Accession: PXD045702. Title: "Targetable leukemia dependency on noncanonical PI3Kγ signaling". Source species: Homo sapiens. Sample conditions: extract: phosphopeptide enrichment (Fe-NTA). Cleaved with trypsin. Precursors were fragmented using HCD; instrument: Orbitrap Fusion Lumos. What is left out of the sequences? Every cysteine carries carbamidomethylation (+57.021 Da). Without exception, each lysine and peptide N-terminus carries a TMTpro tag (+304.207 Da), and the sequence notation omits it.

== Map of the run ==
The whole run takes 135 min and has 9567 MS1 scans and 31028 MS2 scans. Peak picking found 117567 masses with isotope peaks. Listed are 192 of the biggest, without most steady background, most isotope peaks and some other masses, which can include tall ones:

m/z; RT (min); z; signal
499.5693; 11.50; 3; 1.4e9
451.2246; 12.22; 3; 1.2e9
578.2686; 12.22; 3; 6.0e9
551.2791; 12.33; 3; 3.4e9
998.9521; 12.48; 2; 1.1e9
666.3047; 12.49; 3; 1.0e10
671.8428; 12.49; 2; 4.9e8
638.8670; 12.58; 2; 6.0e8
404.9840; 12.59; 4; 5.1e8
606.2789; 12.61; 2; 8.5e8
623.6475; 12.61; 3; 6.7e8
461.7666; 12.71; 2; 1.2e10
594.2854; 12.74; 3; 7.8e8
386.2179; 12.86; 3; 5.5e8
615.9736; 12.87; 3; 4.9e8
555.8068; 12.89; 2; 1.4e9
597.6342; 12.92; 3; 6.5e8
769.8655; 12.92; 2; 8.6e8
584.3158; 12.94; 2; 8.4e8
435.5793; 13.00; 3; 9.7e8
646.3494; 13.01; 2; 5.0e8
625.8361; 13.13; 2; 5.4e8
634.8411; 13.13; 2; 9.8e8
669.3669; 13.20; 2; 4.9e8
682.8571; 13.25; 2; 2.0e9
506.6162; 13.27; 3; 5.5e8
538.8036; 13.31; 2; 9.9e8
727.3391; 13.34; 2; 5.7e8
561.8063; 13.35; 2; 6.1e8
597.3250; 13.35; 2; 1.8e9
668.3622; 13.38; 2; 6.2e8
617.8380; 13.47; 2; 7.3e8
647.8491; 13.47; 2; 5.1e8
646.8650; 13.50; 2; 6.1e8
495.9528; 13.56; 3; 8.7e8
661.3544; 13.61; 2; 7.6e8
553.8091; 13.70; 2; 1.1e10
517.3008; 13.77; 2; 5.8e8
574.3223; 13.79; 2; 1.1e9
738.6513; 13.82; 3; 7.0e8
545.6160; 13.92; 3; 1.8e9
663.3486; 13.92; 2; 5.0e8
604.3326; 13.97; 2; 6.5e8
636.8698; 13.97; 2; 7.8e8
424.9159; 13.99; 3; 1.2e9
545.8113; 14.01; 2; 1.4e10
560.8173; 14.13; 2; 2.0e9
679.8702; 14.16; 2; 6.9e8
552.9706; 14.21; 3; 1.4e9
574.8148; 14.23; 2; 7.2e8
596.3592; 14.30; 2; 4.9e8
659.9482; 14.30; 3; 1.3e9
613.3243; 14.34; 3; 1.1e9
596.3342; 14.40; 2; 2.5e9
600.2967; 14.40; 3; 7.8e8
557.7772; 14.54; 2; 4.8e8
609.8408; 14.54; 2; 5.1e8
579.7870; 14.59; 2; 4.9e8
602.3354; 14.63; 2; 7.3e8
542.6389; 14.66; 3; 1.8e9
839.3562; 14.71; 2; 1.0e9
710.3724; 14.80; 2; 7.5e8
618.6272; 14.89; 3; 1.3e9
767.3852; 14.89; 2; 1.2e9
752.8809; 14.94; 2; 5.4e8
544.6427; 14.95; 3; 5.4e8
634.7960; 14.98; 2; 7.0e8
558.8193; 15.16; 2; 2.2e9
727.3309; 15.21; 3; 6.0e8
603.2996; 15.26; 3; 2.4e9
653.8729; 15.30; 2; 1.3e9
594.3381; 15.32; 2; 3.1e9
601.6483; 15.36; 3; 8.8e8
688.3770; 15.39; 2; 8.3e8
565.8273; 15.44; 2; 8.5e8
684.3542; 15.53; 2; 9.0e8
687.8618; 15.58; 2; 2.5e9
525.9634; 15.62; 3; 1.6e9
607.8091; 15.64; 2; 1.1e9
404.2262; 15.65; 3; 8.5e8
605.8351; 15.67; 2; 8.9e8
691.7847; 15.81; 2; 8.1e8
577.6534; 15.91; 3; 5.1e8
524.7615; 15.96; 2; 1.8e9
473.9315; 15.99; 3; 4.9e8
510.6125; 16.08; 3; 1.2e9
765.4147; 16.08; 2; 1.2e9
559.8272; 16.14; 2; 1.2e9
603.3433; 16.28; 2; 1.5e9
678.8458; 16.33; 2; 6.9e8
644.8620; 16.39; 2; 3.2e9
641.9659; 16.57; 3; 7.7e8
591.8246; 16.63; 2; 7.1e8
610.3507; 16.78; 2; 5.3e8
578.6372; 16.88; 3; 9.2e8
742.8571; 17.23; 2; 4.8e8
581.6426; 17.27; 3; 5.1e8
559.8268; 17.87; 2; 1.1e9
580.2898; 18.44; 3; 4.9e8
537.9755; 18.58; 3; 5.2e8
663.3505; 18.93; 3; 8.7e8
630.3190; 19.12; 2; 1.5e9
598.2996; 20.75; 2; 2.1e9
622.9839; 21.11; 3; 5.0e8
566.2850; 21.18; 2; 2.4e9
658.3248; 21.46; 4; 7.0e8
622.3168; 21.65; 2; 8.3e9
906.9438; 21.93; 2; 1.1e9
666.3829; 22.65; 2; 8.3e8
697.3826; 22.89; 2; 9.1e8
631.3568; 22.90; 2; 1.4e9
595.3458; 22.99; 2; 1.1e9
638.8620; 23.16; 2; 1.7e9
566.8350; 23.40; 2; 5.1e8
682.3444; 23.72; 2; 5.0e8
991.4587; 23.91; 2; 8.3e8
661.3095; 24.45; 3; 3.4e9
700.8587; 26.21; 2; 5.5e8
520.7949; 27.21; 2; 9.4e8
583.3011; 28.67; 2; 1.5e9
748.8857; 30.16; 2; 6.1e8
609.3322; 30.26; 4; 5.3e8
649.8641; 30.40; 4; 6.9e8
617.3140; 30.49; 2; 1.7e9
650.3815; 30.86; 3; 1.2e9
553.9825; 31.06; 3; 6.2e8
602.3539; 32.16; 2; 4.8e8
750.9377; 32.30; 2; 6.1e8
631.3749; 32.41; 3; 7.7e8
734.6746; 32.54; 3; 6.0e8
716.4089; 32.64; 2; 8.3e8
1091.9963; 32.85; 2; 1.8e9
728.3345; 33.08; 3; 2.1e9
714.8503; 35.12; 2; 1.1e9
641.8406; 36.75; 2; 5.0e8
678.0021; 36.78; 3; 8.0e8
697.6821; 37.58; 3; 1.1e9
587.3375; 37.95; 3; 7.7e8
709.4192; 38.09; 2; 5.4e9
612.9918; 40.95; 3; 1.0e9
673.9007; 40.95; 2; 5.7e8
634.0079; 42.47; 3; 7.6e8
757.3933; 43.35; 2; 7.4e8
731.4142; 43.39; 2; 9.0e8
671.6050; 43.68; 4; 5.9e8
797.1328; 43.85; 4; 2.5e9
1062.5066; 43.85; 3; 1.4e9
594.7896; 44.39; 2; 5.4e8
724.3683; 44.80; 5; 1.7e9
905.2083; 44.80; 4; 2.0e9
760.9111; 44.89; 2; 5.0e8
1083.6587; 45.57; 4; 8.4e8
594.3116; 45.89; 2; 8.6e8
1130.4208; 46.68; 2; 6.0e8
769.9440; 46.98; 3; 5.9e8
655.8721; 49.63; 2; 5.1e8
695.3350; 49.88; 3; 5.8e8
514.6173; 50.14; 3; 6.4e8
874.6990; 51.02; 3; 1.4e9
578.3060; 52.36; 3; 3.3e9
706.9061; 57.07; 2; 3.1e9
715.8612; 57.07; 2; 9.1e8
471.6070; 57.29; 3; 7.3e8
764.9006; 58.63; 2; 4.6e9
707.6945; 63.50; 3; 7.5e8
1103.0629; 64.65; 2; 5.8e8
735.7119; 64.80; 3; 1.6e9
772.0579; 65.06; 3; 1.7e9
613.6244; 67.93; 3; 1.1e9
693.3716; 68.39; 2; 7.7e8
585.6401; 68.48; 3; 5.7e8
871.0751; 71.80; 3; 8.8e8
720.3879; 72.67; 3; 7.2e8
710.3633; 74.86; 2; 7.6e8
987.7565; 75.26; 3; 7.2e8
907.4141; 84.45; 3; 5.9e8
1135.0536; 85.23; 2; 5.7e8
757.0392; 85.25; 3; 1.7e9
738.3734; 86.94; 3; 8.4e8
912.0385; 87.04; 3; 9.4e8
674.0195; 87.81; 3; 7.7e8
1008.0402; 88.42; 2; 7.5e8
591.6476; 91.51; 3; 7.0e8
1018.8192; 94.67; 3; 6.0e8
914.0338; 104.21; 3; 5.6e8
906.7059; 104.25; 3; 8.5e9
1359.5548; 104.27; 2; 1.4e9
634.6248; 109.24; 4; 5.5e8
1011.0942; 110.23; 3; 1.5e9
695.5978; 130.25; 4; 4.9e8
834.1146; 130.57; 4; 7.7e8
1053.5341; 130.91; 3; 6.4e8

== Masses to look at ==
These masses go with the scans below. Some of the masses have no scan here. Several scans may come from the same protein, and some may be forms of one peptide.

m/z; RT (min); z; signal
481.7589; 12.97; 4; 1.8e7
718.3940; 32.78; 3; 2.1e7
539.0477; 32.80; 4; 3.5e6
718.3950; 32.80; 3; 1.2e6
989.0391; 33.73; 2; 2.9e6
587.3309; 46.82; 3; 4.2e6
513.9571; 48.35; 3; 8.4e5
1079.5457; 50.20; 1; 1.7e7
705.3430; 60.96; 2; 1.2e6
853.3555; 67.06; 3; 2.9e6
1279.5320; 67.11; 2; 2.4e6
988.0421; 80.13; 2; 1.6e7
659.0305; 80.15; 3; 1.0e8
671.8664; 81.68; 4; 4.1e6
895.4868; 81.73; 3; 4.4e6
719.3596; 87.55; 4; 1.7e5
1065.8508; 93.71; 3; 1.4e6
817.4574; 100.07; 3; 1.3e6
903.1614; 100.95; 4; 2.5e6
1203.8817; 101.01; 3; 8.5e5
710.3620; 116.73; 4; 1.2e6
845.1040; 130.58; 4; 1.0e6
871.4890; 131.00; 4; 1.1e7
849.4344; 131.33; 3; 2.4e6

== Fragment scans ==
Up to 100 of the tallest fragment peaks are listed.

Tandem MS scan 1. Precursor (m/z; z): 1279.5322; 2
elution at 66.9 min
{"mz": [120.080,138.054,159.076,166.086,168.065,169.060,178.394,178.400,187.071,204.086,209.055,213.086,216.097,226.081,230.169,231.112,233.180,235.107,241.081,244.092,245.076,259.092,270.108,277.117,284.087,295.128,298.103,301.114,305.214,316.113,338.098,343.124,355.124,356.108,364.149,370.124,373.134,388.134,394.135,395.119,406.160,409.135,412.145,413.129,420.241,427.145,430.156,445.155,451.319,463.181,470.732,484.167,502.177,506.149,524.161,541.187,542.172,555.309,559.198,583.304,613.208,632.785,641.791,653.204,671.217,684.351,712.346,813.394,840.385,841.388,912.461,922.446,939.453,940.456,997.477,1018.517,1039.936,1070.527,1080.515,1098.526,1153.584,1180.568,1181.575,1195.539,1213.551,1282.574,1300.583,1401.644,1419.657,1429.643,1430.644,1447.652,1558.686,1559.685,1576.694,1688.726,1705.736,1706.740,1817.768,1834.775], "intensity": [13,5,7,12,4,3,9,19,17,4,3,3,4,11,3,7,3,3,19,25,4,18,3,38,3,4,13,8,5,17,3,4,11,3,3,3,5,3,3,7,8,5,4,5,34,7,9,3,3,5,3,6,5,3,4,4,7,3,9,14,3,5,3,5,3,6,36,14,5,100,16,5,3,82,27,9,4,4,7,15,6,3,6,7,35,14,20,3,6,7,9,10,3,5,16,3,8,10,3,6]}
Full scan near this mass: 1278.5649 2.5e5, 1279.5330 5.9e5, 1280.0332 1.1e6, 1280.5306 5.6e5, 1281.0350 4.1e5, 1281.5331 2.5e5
Fragment matches: 166.086: y1 +F | 295.128: y2 +E | 420.241: b1 +D | 583.304: b2 +Y | 712.346: b3 +E | 841.388: b4 +E | 940.456: b5 +V | 997.477: b6 +G | 1098.526: b7 +T | 1213.551: b8 +D | 1300.583: b9 +S | 1447.652: b10 +F | 1576.694: b11 +E | 1705.736: b12 +E | 1834.775: b13 +E | 277.117: y2-18 | 406.160: y3-18 | 463.181: y4-18 | 922.446: b5-18 | 1080.515: b7-18 | 1195.539: b8-18 | 1282.574: b9-18 | 1429.643: b10-18 | 1558.686: b11-18 | 555.309: a2 | 684.351: a3 | 813.394: a4 | 912.461: a5 | 1070.527: a7 | 1419.657: a10 | 159.076: internal GT | 169.060: internal EG-18 | 187.071: internal EG | 216.097: internal EN-28 | 226.081: internal EN-18 | 235.107: internal SF | 241.081: internal EE-18 | 244.092: internal EN | 259.092: internal EE | 298.103: internal EGE-18 | 301.114: internal NEG | 316.113: internal EGE | 355.124: internal EEN-18 | 364.149: internal SFE | 370.124: internal EEE-18 | 373.134: internal EEN | 388.134: internal EEE | 430.156: internal ENEG | 445.155: internal EGEE | 502.177: internal EEEN | 120.080: Imm-F | 305.214: tag ion | 1430.644: b10-18 isotope | 1559.685: b11-18 isotope | 1706.740: b12 isotope
ID: DYEEVGTDSFEEENEGEEF (almost certain)
Protein: Tubulin alpha-8 chain (TUBA8, Q9NY65)

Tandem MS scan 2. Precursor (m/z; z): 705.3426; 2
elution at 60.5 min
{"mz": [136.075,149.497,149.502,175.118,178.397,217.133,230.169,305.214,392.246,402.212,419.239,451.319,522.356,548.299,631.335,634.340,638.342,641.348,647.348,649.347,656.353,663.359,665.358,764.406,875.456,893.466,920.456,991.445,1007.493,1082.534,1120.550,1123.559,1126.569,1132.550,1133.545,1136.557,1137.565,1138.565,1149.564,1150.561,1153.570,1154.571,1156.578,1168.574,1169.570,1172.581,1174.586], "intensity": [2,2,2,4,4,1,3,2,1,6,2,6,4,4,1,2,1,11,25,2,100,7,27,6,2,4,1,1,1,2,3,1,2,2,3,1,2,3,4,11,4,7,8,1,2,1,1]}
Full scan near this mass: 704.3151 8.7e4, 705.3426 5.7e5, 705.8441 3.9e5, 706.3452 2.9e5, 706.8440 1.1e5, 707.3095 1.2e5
Fragment matches: 175.118: y1 +R | 419.239: y3 +PF | 663.359: y5 +PF | 764.406: y6 +T | 392.246: b1 +S | 991.445: b6 | 402.212: y3-17 | 920.456: y8-98 | 548.299: b3-98 | 649.347: b4-98 | 893.466: b6-98 | 656.353: prec-98^2 | 305.214: tag ion
ID: SSS(+79.97)TPFPFR (more likely than not); else SS(+79.97)STPFPFR (less likely)
The fragments leave the site open.
Protein: ATPase PAAT (PAAT, Q9H8K7)

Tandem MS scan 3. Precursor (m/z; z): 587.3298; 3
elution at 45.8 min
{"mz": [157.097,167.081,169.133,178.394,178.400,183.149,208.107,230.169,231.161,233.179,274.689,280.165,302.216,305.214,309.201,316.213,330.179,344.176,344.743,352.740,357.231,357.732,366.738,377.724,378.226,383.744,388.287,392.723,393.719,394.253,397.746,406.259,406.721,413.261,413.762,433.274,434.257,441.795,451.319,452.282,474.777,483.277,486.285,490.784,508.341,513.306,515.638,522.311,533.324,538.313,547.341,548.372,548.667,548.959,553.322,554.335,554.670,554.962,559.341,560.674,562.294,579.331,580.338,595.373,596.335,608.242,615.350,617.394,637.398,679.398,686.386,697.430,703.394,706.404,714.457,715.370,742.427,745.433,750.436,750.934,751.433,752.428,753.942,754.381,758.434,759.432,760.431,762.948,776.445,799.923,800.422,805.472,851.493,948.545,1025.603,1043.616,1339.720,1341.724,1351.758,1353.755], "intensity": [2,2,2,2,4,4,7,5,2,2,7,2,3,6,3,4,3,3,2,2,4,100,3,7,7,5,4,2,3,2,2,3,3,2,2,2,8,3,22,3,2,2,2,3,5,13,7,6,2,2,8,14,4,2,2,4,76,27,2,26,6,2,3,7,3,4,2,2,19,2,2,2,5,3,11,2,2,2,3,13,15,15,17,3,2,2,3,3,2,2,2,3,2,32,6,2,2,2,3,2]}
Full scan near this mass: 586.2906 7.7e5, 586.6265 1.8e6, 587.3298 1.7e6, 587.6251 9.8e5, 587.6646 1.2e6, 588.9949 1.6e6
Fragment matches: 451.319: y1 +K | 637.398: y2 +W | 752.428: y3 +D | 851.493: y4 +V | 948.545: y5 +P | 474.777: y5^2 | 231.161: b1^2 +R | 316.213: b3^2 +VA | 406.721: b4^2 +T(+79.97) | 562.294: b7^2 +PVD | 714.457: b4-98 | 357.732: b4-98^2 | 406.259: b5-98^2 | 1025.603: b7-98 | 513.306: b7-98^2 | 554.670: prec-98^3 | 305.214: tag ion
ID: RVAT(+79.97)PVDWK (almost certain)
Protein: Peroxiredoxin-6 (PRDX6, P30041)

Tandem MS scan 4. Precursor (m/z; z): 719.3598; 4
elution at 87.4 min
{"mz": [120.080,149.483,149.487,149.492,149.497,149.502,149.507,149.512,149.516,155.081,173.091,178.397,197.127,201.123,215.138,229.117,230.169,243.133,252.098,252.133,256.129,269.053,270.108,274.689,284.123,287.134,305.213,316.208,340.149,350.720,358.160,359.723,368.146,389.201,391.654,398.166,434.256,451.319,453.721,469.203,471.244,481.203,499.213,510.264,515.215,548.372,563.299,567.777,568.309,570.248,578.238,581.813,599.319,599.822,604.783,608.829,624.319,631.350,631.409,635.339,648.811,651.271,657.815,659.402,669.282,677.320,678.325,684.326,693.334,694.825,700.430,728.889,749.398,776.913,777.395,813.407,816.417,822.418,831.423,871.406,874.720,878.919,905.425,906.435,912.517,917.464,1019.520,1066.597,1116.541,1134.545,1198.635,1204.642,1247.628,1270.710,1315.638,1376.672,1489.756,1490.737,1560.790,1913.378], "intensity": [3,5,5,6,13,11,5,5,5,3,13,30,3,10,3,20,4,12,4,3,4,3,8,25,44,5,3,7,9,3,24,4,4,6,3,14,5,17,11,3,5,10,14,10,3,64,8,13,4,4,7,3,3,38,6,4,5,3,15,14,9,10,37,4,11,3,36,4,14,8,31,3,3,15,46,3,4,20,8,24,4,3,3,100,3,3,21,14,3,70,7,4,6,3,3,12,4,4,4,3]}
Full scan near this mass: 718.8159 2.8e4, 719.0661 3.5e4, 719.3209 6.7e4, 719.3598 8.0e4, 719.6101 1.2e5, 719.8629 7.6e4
Fragment matches: 451.319: y1 +K | 548.372: y2 +P | 274.689: y2^2 | 816.417: y4 +ST(+79.97) | 917.464: y5 +T | 657.815: y9^2 | 693.334: y10^2 +A | 434.256: b1 +E | 563.299: b2 +E | 678.325: b3 +D | 777.395: b4 +V | 906.435: b5 +E | 1019.520: b6 +I | 1134.545: b7 +D | 1247.628: b8 +I | 1376.672: b9 +E | 1489.756: b10 +L | 1560.790: b11 +A | 631.409: y3-98 | 316.208: y3-98^2 | 359.723: y4-98^2 | 608.829: y9-98^2 | 648.811: y9-18^2 | 684.326: y10-18^2 | 1116.541: b7-18 | 749.398: a4 | 155.081: internal PG | 201.123: internal VE-28 | 215.138: internal EI-28 | 229.117: internal VE | 243.133: internal EI | 269.053: internal ST(+79.97) | 270.108: internal PGD | 340.149: internal EID-18 | 358.160: internal EID | 398.166: internal PGDQ | 471.244: internal EIDI | 499.213: internal PGDQT | 305.213: tag ion
ID: EEDVEIDIELAPGDQTST(+79.97)PK (almost certain)
Protein: Transformation/transcription domain-associated protein (TRRAP, Q9Y4A5)

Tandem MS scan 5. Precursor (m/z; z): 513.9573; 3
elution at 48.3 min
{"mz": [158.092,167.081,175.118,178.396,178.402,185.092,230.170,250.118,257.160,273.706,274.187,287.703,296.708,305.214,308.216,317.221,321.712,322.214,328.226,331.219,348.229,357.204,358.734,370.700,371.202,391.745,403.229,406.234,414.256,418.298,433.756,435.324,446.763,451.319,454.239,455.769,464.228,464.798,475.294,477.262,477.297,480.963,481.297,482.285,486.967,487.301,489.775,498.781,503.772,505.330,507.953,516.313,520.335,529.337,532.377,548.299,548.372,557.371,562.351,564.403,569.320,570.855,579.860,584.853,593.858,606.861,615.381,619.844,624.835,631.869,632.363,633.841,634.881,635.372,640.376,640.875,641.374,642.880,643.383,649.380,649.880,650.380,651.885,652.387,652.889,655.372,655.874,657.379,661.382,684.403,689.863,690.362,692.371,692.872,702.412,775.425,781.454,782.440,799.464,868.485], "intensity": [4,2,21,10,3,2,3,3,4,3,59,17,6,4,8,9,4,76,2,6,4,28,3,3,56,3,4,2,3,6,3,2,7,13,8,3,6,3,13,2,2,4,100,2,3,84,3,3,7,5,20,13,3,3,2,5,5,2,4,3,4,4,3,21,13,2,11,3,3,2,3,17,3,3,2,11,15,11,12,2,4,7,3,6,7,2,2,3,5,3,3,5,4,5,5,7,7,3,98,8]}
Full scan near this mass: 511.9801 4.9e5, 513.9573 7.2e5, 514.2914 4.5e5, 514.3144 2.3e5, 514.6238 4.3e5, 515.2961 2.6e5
Fragment matches: 175.118: y1 +R | 274.187: y2 +V | 403.229: y3 +E | 516.313: y4 +L | 615.381: y5 +V | 702.412: y6 +S | 799.464: y7 +P | 418.298: b1 +L | 287.703: b2^2 +R | 371.202: b3^2 +S(+79.97) | 569.320: b7^2 | 633.841: b8^2 +E | 158.092: y1-17 | 257.160: y2-17 | 684.403: y6-18 | 781.454: y7-18 | 782.440: y7-17 | 868.485: y8-98 | 557.371: b2-17 | 322.214: b3-98^2 | 414.256: b5-98^2 | 454.239: b5-18^2 | 503.772: b6-18^2 | 520.335: b7-98^2 | 584.853: b8-98^2 | 624.835: b8-18^2 | 481.297: prec-98^3 | 507.953: prec-18^3 | 167.081: internal PS-18 | 185.092: internal PS | 305.214: tag ion
ID: LRS(+79.97)PSVLEVR (almost certain)
Protein: Rab-3A-interacting protein (RAB3IP, Q96QF0)

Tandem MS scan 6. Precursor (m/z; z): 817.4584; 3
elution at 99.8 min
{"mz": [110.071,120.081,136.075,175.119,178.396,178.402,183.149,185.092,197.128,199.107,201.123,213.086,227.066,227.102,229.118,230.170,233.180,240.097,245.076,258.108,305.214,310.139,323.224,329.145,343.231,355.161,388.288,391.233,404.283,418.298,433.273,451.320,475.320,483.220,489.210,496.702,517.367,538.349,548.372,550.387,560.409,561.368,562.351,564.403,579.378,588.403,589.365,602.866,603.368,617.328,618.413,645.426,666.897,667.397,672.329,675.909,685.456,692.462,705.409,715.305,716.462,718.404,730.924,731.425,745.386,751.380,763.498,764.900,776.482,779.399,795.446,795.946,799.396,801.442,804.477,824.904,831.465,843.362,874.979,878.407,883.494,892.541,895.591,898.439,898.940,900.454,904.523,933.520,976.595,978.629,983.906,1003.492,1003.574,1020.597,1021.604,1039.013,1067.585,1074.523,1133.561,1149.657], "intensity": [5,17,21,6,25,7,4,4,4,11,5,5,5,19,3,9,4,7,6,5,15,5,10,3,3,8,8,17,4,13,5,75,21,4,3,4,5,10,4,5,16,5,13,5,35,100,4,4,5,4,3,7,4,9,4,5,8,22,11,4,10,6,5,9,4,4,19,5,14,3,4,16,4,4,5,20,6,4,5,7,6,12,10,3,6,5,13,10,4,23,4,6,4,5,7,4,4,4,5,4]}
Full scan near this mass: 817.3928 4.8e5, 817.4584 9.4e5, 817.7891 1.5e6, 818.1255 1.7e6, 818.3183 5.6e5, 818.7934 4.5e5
Fragment matches: 451.320: y1 +K | 579.378: y2 +Q | 692.462: y3 +L | 763.498: y4 +A | 892.541: y5 +E | 1020.597: y6 +Q | 418.298: b1 +L | 475.320: b2 +G | 588.403: b3 +L | 685.456: b4 +P | 895.591: b6 +PL | 561.368: y2-18 | 562.351: y2-17 | 1003.574: y6-17 | 978.629: b7-98 | 560.409: a3 | 329.145: internal QEA | 355.161: internal PEQ | 483.220: internal PEQQ | 489.210: internal PPLT(+79.97) | 715.305: internal PPLT(+79.97)PE | 305.214: tag ion
ID: LGLPPLT(+79.97)PEQQEALQK (almost certain)
Protein: Poly(U)-binding-splicing factor PUF60 (PUF60, Q9UHX1)

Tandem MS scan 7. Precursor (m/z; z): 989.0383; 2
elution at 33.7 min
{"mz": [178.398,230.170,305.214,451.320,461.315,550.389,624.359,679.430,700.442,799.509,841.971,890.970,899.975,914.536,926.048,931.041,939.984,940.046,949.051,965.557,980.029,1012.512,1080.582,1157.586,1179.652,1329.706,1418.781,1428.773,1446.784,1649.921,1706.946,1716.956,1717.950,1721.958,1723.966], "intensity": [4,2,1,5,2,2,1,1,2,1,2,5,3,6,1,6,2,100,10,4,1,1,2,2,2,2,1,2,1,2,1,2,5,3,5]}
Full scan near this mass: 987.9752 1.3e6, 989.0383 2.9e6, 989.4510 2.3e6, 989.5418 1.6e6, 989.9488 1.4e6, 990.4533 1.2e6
Fragment matches: 451.320: y1 +K | 550.389: y2 +V | 679.430: y3 +E | 965.557: y6 +SAQ | 1080.582: y7 +D | 1179.652: y8 +V | 461.315: b1 +R | 1012.512: b6 | 1418.781: y11-98 | 700.442: b4-98 | 799.509: b5-98 | 914.536: b6-98 | 1329.706: b10-98 | 1428.773: b11-98 | 940.046: prec-98^2 | 980.029: prec-18^2 | 305.214: tag ion
ID: RGLS(+79.97)VDSAQEVK (almost certain)
Protein: Transformation/transcription domain-associated protein (TRRAP, Q9Y4A5)

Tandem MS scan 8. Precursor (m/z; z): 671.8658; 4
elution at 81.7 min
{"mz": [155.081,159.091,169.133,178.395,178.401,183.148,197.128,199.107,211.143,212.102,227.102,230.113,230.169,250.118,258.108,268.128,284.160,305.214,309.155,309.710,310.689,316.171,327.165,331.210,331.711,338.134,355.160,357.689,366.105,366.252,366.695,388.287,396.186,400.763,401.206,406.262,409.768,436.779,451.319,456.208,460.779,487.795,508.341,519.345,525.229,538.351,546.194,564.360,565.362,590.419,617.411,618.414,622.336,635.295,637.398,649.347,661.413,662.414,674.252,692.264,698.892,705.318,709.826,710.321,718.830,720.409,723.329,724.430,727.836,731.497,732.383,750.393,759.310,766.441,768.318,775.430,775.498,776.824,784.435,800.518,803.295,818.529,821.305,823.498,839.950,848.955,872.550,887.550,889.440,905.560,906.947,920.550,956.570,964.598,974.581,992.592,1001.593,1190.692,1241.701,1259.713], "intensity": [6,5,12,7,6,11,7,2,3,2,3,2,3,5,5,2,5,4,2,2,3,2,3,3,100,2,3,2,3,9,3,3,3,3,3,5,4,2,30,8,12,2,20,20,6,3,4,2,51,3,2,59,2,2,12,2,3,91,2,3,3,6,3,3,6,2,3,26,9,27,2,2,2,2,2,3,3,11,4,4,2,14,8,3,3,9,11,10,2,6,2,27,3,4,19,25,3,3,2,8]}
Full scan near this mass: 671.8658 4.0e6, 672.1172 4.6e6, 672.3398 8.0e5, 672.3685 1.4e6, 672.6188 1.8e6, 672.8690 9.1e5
Fragment matches: 451.319: y1 +K | 508.341: y2 +G | 565.362: y3 +G | 662.414: y4 +P | 331.711: y4^2 | 775.498: y5 +L | 872.550: y6 +P | 436.779: y6^2 | 1001.593: y7 +E | 406.262: b1 +T | 519.345: b2 +L | 618.414: b3 +V | 731.497: b4 +L | 818.529: b5 +S | 905.560: b6 +S | 992.592: b7 +S | 1190.692: b9 +PT | 698.892: y11-98^2 | 800.518: b5-18 | 887.550: b6-18 | 974.581: b7-18 | 1259.713: b10-98 | 590.419: a3 | 964.598: a7 | 155.081: internal PG | 183.148: internal PL-28 | 199.107: internal PT | 211.143: internal PL | 212.102: internal PGG | 227.102: internal EP | 230.113: internal TQ | 258.108: internal QE | 309.155: internal PTQ-18 | 327.165: internal PTQ | 355.160: internal QEP | 366.105: internal PTS(+79.97) | 456.208: internal PTQE | 692.264: internal PTS(+79.97)PTQ | 305.214: tag ion
ID: TLVLSSSPTS(+79.97)PTQEPLPGGK (highly likely); else TLVLSSSPTSPT(+79.97)QEPLPGGK (less likely)
The fragments leave the site open.
Protein: Rab-3A-interacting protein (RAB3IP, Q96QF0)

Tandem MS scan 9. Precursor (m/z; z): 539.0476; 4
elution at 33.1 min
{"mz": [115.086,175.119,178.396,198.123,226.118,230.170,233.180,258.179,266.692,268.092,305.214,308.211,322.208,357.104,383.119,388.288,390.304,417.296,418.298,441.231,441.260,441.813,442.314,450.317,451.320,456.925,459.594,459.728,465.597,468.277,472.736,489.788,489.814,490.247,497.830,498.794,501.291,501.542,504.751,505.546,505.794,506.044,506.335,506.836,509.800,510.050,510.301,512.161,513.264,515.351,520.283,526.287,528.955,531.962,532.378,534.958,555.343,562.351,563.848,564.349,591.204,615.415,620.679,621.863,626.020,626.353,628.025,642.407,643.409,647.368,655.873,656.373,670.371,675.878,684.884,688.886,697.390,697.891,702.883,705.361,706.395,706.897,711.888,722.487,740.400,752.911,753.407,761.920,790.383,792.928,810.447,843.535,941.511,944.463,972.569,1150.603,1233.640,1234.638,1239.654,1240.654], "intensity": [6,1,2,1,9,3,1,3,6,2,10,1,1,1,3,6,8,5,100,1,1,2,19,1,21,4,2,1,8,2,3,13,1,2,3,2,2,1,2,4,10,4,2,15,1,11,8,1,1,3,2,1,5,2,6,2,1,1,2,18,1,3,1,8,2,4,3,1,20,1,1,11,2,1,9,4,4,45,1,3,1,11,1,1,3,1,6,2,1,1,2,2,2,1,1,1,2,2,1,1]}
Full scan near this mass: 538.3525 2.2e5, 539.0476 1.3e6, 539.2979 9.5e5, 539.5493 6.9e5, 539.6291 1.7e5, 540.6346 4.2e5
Fragment matches: 451.320: y1 +K | 442.314: y2^2 +K | 506.836: y3^2 +E | 564.349: y4^2 +D | 621.863: y5^2 +D | 705.361: y6^2 +S(+79.97) | 418.298: b1 +L | 515.351: b2 +P | 643.409: b3 +Q | 497.830: y3-18^2 | 555.343: y4-18^2 | 656.373: y6-98^2 | 706.897: y7-98^2 | 390.304: a1 | 615.415: a3 | 198.123: internal PQ-28 | 226.118: internal PQ | 562.351: internal EK | 305.214: tag ion
ID: LPQTS(+79.97)DDEKK (almost certain)
Protein: SRA stem-loop-interacting RNA-binding protein, mitochondrial (SLIRP, Q9GZT3)

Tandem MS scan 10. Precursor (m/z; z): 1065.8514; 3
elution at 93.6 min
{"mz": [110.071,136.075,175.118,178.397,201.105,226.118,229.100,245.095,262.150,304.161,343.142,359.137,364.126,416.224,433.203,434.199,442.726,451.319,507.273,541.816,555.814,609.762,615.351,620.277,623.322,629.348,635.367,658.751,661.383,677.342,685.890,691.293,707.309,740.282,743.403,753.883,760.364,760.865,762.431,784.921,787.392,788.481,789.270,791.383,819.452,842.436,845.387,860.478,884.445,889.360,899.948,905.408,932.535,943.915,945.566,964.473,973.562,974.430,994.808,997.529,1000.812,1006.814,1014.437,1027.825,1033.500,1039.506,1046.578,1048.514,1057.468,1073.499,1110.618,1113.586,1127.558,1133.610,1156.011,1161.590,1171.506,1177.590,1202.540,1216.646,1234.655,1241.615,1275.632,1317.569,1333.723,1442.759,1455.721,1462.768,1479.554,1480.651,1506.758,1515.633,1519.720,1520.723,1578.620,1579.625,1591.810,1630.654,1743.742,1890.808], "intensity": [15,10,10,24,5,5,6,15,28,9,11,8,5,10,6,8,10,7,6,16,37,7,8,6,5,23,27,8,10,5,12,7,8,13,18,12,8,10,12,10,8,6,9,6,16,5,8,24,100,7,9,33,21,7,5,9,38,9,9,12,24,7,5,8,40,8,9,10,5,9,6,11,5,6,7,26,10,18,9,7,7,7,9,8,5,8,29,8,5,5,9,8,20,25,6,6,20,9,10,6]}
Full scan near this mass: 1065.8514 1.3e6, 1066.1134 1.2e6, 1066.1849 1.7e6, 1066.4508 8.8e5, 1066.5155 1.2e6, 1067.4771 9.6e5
Fragment matches: 175.118: y1 +R | 304.161: y2 +E | 433.203: y3 +E | 787.392: y7 | 884.445: y8 +P | 442.726: y8^2 | 997.529: y9 +L | 1241.615: y11 +PM(+15.99) | 661.383: b3 +ENL | 762.431: b4 +T | 819.452: b5 +G | 932.535: b6 +I | 1046.578: b7 +N | 1133.610: b8 +S | 1234.655: b9 +T | 1333.723: b10 +V | 1462.768: b11 +E | 1591.810: b12 +E | 1506.758: y14-98 | 753.883: y14-98^2 | 1275.632: y24-98^2 | 1216.646: b9-18 | 364.126: internal PVS(+79.97)
ID: ENLTGINSTVEEPVS(+79.97)PM(+15.99)LPPSAVEER (almost certain)
Protein: RE1-silencing transcription factor (REST, Q13127)

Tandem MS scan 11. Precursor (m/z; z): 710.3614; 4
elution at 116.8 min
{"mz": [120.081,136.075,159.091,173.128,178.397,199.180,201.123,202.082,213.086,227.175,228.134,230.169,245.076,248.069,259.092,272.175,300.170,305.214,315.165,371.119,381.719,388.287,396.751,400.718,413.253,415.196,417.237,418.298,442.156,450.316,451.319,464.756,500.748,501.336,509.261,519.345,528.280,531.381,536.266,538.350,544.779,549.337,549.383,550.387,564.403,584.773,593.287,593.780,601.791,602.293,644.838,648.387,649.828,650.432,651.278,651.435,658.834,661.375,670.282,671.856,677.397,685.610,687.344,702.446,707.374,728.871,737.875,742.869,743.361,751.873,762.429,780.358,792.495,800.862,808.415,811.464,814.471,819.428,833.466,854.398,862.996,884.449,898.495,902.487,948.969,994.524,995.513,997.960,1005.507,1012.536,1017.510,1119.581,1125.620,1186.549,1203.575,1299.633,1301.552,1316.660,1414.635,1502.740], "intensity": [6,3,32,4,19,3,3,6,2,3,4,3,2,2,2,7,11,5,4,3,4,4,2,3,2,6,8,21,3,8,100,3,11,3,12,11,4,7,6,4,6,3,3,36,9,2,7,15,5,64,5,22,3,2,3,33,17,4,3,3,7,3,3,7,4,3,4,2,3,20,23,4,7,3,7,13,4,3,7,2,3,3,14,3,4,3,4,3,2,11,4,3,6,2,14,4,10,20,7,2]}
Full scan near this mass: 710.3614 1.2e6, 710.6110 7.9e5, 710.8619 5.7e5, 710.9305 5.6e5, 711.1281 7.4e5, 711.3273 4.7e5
Fragment matches: 451.319: y1 +K | 550.387: y2 +V | 651.435: y3 +T | 811.464: y4 +C | 898.495: y5 +S | 1012.536: y6 +N | 1125.620: y7 +L | 418.298: b1 +I | 519.345: b2 +T | 648.387: b3 +E | 762.429: b4 +N | 833.466: b5 +A | 1301.552: b9 | 1414.635: b10 +L | 994.524: y6-18 | 995.513: y6-17 | 501.336: b2-18 | 902.487: b6-98 | 1017.510: b7-98 | 1203.575: b9-98 | 1316.660: b10-98 | 1502.740: b11-98 | 173.128: internal TV-28 | 199.180: internal LL-28 | 201.123: internal TV | 202.082: internal NS | 227.175: internal LL | 228.134: internal LN | 248.069: internal SC | 272.175: internal LW-28 | 300.170: internal LW | 315.165: internal LNS | 413.253: internal LWL | 415.196: internal DLW | 528.280: internal DLWL | 159.091: Imm-W | 305.214: tag ion
ID: ITENAS(+79.97)DADLWLLNSCTVK (almost certain)
Protein: Threonylcarbamoyladenosine tRNA methylthiotransferase (CDKAL1, Q5VV42)

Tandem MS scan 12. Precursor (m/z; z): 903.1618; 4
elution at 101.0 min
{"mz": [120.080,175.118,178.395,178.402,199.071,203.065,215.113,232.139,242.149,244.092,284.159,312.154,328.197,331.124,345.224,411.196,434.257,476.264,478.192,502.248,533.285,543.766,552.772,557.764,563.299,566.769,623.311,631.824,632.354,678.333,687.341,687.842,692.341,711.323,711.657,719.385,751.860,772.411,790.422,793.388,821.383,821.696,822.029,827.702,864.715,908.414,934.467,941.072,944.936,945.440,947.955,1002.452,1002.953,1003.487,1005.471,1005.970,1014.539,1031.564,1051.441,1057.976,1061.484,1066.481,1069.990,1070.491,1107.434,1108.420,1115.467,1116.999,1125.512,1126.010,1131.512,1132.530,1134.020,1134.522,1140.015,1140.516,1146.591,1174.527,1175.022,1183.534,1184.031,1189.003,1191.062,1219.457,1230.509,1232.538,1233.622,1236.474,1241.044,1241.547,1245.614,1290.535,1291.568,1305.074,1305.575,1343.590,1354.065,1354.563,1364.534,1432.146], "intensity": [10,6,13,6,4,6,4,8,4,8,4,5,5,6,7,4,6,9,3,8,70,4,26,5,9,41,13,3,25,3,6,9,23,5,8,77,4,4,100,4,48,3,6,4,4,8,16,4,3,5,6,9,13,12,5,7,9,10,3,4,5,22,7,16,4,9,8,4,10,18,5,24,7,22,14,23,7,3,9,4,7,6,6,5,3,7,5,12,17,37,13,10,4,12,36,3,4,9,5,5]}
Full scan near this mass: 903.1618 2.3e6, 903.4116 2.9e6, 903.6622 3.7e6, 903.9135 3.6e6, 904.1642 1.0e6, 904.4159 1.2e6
Fragment matches: 175.118: y1 +R | 232.139: y2 +G | 345.224: y3 +L | 476.264: y4 +M | 533.285: y5 +G | 632.354: y6 +V | 719.385: y7 +S | 790.422: y8 +A | 1031.564: y10 +QL | 1146.591: y11 +D | 1233.622: y12 +S | 947.955: y17^2 | 1005.471: y18^2 +D | 1069.990: y19^2 +E | 1134.020: y20^2 +Q | 434.257: b1 +E | 563.299: b2 +E | 692.341: b3 +E | 821.383: b4 +E | 934.467: b5 +I | 1230.509: b7 +S(+79.97)E | 1343.590: b8 +L | 1051.441: b14^2 | 1115.467: b15^2 +Q | 1189.003: b16^2 +F | 1354.065: b19^2 +SDQ | 215.113: y2-17 | 328.197: y3-17 | 772.411: y8-18 | 1014.539: y10-17 | 1061.484: y19-17^2 | 1125.512: y20-17^2 | 1003.487: b6-98 | 1132.530: b7-98 | 1245.614: b8-98 | 944.936: b13-98^2 | 1002.452: b14-98^2 | 1066.481: b15-98^2 | 1140.015: b16-98^2 | 1183.534: b17-98^2 | 1241.044: b18-98^2 | 1305.074: b19-98^2 | 793.388: a4 | 203.065: internal SD | 242.149: internal LQ | 244.092: internal DQ | 331.124: internal SDQ | 478.192: internal DQFS | 120.080: Imm-F | 945.440: b13-98^2 isotope | 1002.953: b14-98^2 isotope | 1005.970: y18^2 isotope | 1070.491: y19^2 isotope | 1126.010: y20-17^2 isotope | 1140.516: b16-98^2 isotope | 1184.031: b17-98^2 isotope | 1241.547: b18-98^2 isotope | 1354.563: b19^2 isotope
ID: EEEEIS(+79.97)ELQEDDRDQFSDQLASVGMLGR (almost certain)
Protein: Exportin-4 (XPO4, Q9C0E2)

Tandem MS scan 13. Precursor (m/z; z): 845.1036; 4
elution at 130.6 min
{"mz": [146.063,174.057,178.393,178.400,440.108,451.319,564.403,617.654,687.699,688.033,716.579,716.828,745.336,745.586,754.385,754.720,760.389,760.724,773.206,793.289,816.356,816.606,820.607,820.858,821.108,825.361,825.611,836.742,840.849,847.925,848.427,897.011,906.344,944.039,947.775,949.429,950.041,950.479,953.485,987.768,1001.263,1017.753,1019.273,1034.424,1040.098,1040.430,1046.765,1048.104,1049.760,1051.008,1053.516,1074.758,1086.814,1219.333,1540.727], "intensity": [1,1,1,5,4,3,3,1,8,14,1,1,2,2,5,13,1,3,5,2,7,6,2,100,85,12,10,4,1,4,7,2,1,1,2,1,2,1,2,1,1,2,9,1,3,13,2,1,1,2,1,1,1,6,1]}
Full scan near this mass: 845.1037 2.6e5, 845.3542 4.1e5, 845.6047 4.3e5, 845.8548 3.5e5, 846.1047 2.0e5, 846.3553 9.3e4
Fragment matches: no ion series assigned
ID: no reliable match

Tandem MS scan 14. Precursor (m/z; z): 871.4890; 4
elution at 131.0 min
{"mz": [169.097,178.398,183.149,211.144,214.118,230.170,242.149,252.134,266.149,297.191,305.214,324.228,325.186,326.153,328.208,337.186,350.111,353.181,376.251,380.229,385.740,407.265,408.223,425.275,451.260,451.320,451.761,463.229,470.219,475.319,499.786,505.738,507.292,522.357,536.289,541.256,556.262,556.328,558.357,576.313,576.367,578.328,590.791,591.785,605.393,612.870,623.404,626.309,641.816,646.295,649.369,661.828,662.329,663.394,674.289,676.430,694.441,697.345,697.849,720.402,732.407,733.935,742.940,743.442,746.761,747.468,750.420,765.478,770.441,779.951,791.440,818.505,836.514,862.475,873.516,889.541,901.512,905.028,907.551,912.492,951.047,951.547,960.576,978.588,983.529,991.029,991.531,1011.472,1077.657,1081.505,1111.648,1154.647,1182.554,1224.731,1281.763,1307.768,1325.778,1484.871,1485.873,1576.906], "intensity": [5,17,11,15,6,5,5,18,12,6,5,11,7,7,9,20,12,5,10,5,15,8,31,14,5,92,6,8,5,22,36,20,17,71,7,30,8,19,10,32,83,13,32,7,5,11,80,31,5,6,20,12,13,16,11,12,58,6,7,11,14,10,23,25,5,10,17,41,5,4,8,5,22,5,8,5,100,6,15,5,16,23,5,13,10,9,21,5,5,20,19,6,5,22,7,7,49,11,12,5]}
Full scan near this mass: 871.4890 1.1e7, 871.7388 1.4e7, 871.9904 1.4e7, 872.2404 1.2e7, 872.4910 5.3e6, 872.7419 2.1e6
Fragment matches: 451.320: y1 +K | 522.357: y2 +A | 623.404: y3 +T | 694.441: y4 +A | 765.478: y5 +A | 836.514: y6 +A | 907.551: y7 +A | 978.588: y8 +A | 1077.657: y9 +V | 1484.871: y14 | 742.940: y14^2 | 905.028: y18^2 | 376.251: b1 +A | 475.319: b2 +V | 576.367: b3 +T | 901.512: b6 +PPM | 1111.648: b8 +PL | 1224.731: b9 +L | 1325.778: b10 +T | 605.393: y3-18 | 676.430: y4-18 | 747.468: y5-18 | 818.505: y6-18 | 889.541: y7-18 | 960.576: y8-18 | 733.935: y14-18^2 | 558.357: b3-18 | 1307.768: b10-18 | 1576.906: b13-98 | 873.516: a6 | 169.097: internal PA | 183.149: internal PL-28 | 211.144: internal PL | 214.118: internal AAA | 242.149: internal AAV | 266.149: internal PPA | 324.228: internal PLL | 325.186: internal PGGL | 326.153: internal PPM | 337.186: internal PPAA | 350.111: internal PAT(+79.97) | 408.223: internal PPAAA | 425.275: internal PLLT | 507.292: internal PPAAAV | 536.289: internal PPMPL | 649.369: internal PPMPLL | 305.214: tag ion | 743.442: y14^2 isotope | 1485.873: y14 isotope
ID: AVTPPMPLLTPAT(+79.97)PGGLPPAAAVAAAAATAK (almost certain)
Protein: Poly(U)-binding-splicing factor PUF60 (PUF60, Q9UHX1)

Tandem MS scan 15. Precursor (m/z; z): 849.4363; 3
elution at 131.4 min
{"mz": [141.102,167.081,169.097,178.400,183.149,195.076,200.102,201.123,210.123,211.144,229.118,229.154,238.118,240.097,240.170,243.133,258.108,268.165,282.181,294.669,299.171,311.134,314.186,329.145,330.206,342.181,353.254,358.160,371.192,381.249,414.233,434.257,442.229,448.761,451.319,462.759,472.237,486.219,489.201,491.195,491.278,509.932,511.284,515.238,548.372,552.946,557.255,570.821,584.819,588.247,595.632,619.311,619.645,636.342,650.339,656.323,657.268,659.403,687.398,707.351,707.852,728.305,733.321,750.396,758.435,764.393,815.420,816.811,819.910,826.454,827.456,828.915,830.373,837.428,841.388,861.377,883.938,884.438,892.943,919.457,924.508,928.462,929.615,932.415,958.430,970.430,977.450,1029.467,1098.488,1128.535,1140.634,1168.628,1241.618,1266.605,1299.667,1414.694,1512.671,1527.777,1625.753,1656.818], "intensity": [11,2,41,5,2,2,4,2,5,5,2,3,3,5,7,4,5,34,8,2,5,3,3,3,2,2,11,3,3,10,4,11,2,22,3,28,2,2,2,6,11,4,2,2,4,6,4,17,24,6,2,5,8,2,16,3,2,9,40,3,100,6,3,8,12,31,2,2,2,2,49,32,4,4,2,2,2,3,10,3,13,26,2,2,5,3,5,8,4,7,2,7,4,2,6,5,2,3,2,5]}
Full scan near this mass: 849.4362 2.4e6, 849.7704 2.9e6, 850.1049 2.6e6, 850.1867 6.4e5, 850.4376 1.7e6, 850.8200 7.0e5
Fragment matches: no ion series assigned
ID: no reliable match

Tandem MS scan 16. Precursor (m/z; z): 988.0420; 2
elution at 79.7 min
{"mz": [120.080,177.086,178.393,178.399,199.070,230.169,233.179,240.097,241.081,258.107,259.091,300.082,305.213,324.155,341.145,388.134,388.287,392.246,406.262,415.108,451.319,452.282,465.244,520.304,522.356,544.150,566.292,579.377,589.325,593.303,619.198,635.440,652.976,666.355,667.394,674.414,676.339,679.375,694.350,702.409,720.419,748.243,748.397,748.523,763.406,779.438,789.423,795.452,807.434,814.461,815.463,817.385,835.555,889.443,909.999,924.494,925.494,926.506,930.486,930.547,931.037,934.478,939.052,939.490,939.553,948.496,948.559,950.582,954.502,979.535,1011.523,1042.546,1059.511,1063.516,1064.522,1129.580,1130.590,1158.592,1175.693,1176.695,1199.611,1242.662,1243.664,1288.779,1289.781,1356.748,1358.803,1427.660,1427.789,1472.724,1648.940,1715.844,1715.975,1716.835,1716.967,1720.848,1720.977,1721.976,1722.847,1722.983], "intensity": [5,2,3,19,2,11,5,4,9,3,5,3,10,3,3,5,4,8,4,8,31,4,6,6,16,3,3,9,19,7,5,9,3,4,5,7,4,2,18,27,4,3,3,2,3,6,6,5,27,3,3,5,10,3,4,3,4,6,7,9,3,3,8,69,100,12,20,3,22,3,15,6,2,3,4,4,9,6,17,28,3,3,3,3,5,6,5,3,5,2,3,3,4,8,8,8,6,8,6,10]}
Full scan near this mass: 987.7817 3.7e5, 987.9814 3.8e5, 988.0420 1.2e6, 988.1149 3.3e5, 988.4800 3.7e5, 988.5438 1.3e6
Fragment matches: 451.319: y1 +K | 522.356: y2 +A | 635.440: y3 +L | 748.523: y4 +L | 835.555: y5 +S | 950.582: y6 +D | 1175.693: y9 +PGA | 1288.779: y10 +L | 392.246: b1 +S | 520.304: b2 +Q | 589.325: b3-98 | 702.409: b4-98 | 1042.546: b8-98 | 1129.580: b9-98 | 1242.662: b10-98 | 939.052: prec-98^2 | 979.535: prec-17^2 | 341.145: internal PGAD | 305.213: tag ion | 1243.664: b10-98 isotope
ID: SQS(+79.97)LPGADSLLAK (almost certain)
Protein: Transformation/transcription domain-associated protein (TRRAP, Q9Y4A5)

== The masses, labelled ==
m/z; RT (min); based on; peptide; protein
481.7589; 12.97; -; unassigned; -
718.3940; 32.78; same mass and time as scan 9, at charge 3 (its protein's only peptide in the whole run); LPQTS(+79.97)DDEKK; SLIRP (rests on one peptide)
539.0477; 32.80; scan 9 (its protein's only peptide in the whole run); LPQTS(+79.97)DDEKK; SLIRP (rests on one peptide)
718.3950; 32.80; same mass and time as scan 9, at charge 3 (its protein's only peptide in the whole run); LPQTS(+79.97)DDEKK; SLIRP (rests on one peptide)
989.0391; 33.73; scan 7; RGLS(+79.97)VDSAQEVK; TRRAP
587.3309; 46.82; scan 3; RVAT(+79.97)PVDWK; PRDX6
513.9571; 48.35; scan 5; LRS(+79.97)PSVLEVR; RAB3IP
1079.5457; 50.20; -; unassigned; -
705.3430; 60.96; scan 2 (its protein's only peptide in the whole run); SSS(+79.97)TPFPFR (site uncertain); PAAT (rests on one peptide)
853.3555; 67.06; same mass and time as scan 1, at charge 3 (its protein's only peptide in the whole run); DYEEVGTDSFEEENEGEEF; TUBA8 (rests on one peptide)
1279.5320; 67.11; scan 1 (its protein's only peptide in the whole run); DYEEVGTDSFEEENEGEEF; TUBA8 (rests on one peptide)
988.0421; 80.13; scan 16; SQS(+79.97)LPGADSLLAK; TRRAP
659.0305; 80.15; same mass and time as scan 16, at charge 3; SQS(+79.97)LPGADSLLAK; TRRAP
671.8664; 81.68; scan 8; TLVLSSSPTS(+79.97)PTQEPLPGGK (site uncertain); RAB3IP
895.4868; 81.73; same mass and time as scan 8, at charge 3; TLVLSSSPTS(+79.97)PTQEPLPGGK (site uncertain); RAB3IP
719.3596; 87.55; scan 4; EEDVEIDIELAPGDQTST(+79.97)PK; TRRAP
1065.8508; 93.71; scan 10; ENLTGINSTVEEPVS(+79.97)PM(+15.99)LPPSAVEER; REST
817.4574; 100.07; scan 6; LGLPPLT(+79.97)PEQQEALQK; PUF60
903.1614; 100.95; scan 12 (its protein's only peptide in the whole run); EEEEIS(+79.97)ELQEDDRDQFSDQLASVGMLGR; XPO4 (rests on one peptide)
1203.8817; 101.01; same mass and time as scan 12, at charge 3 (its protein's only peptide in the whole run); EEEEIS(+79.97)ELQEDDRDQFSDQLASVGMLGR; XPO4 (rests on one peptide)
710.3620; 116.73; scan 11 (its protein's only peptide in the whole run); ITENAS(+79.97)DADLWLLNSCTVK; CDKAL1 (rests on one peptide)
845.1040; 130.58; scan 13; unassigned; -
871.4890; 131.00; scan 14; AVTPPMPLLTPAT(+79.97)PGGLPPAAAVAAAAATAK; PUF60
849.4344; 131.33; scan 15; unassigned; -

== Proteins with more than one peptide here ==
- Scans 4, 7 and 16: 3 peptides of Transformation/transcription domain-associated protein (TRRAP, Q9Y4A5). These scans cover residues 2048-2059, 2075-2087 and 2556-2575 of its 3859 residues.
- Scans 5 and 8: 2 peptides of Rab-3A-interacting protein (RAB3IP, Q96QF0). These scans cover residues 161-170 and 257-276 of its 476 residues.
- Scans 6 and 14: 2 peptides of Poly(U)-binding-splicing factor PUF60 (PUF60, Q9UHX1). These scans cover residues 54-69 and 302-332 of its 559 residues.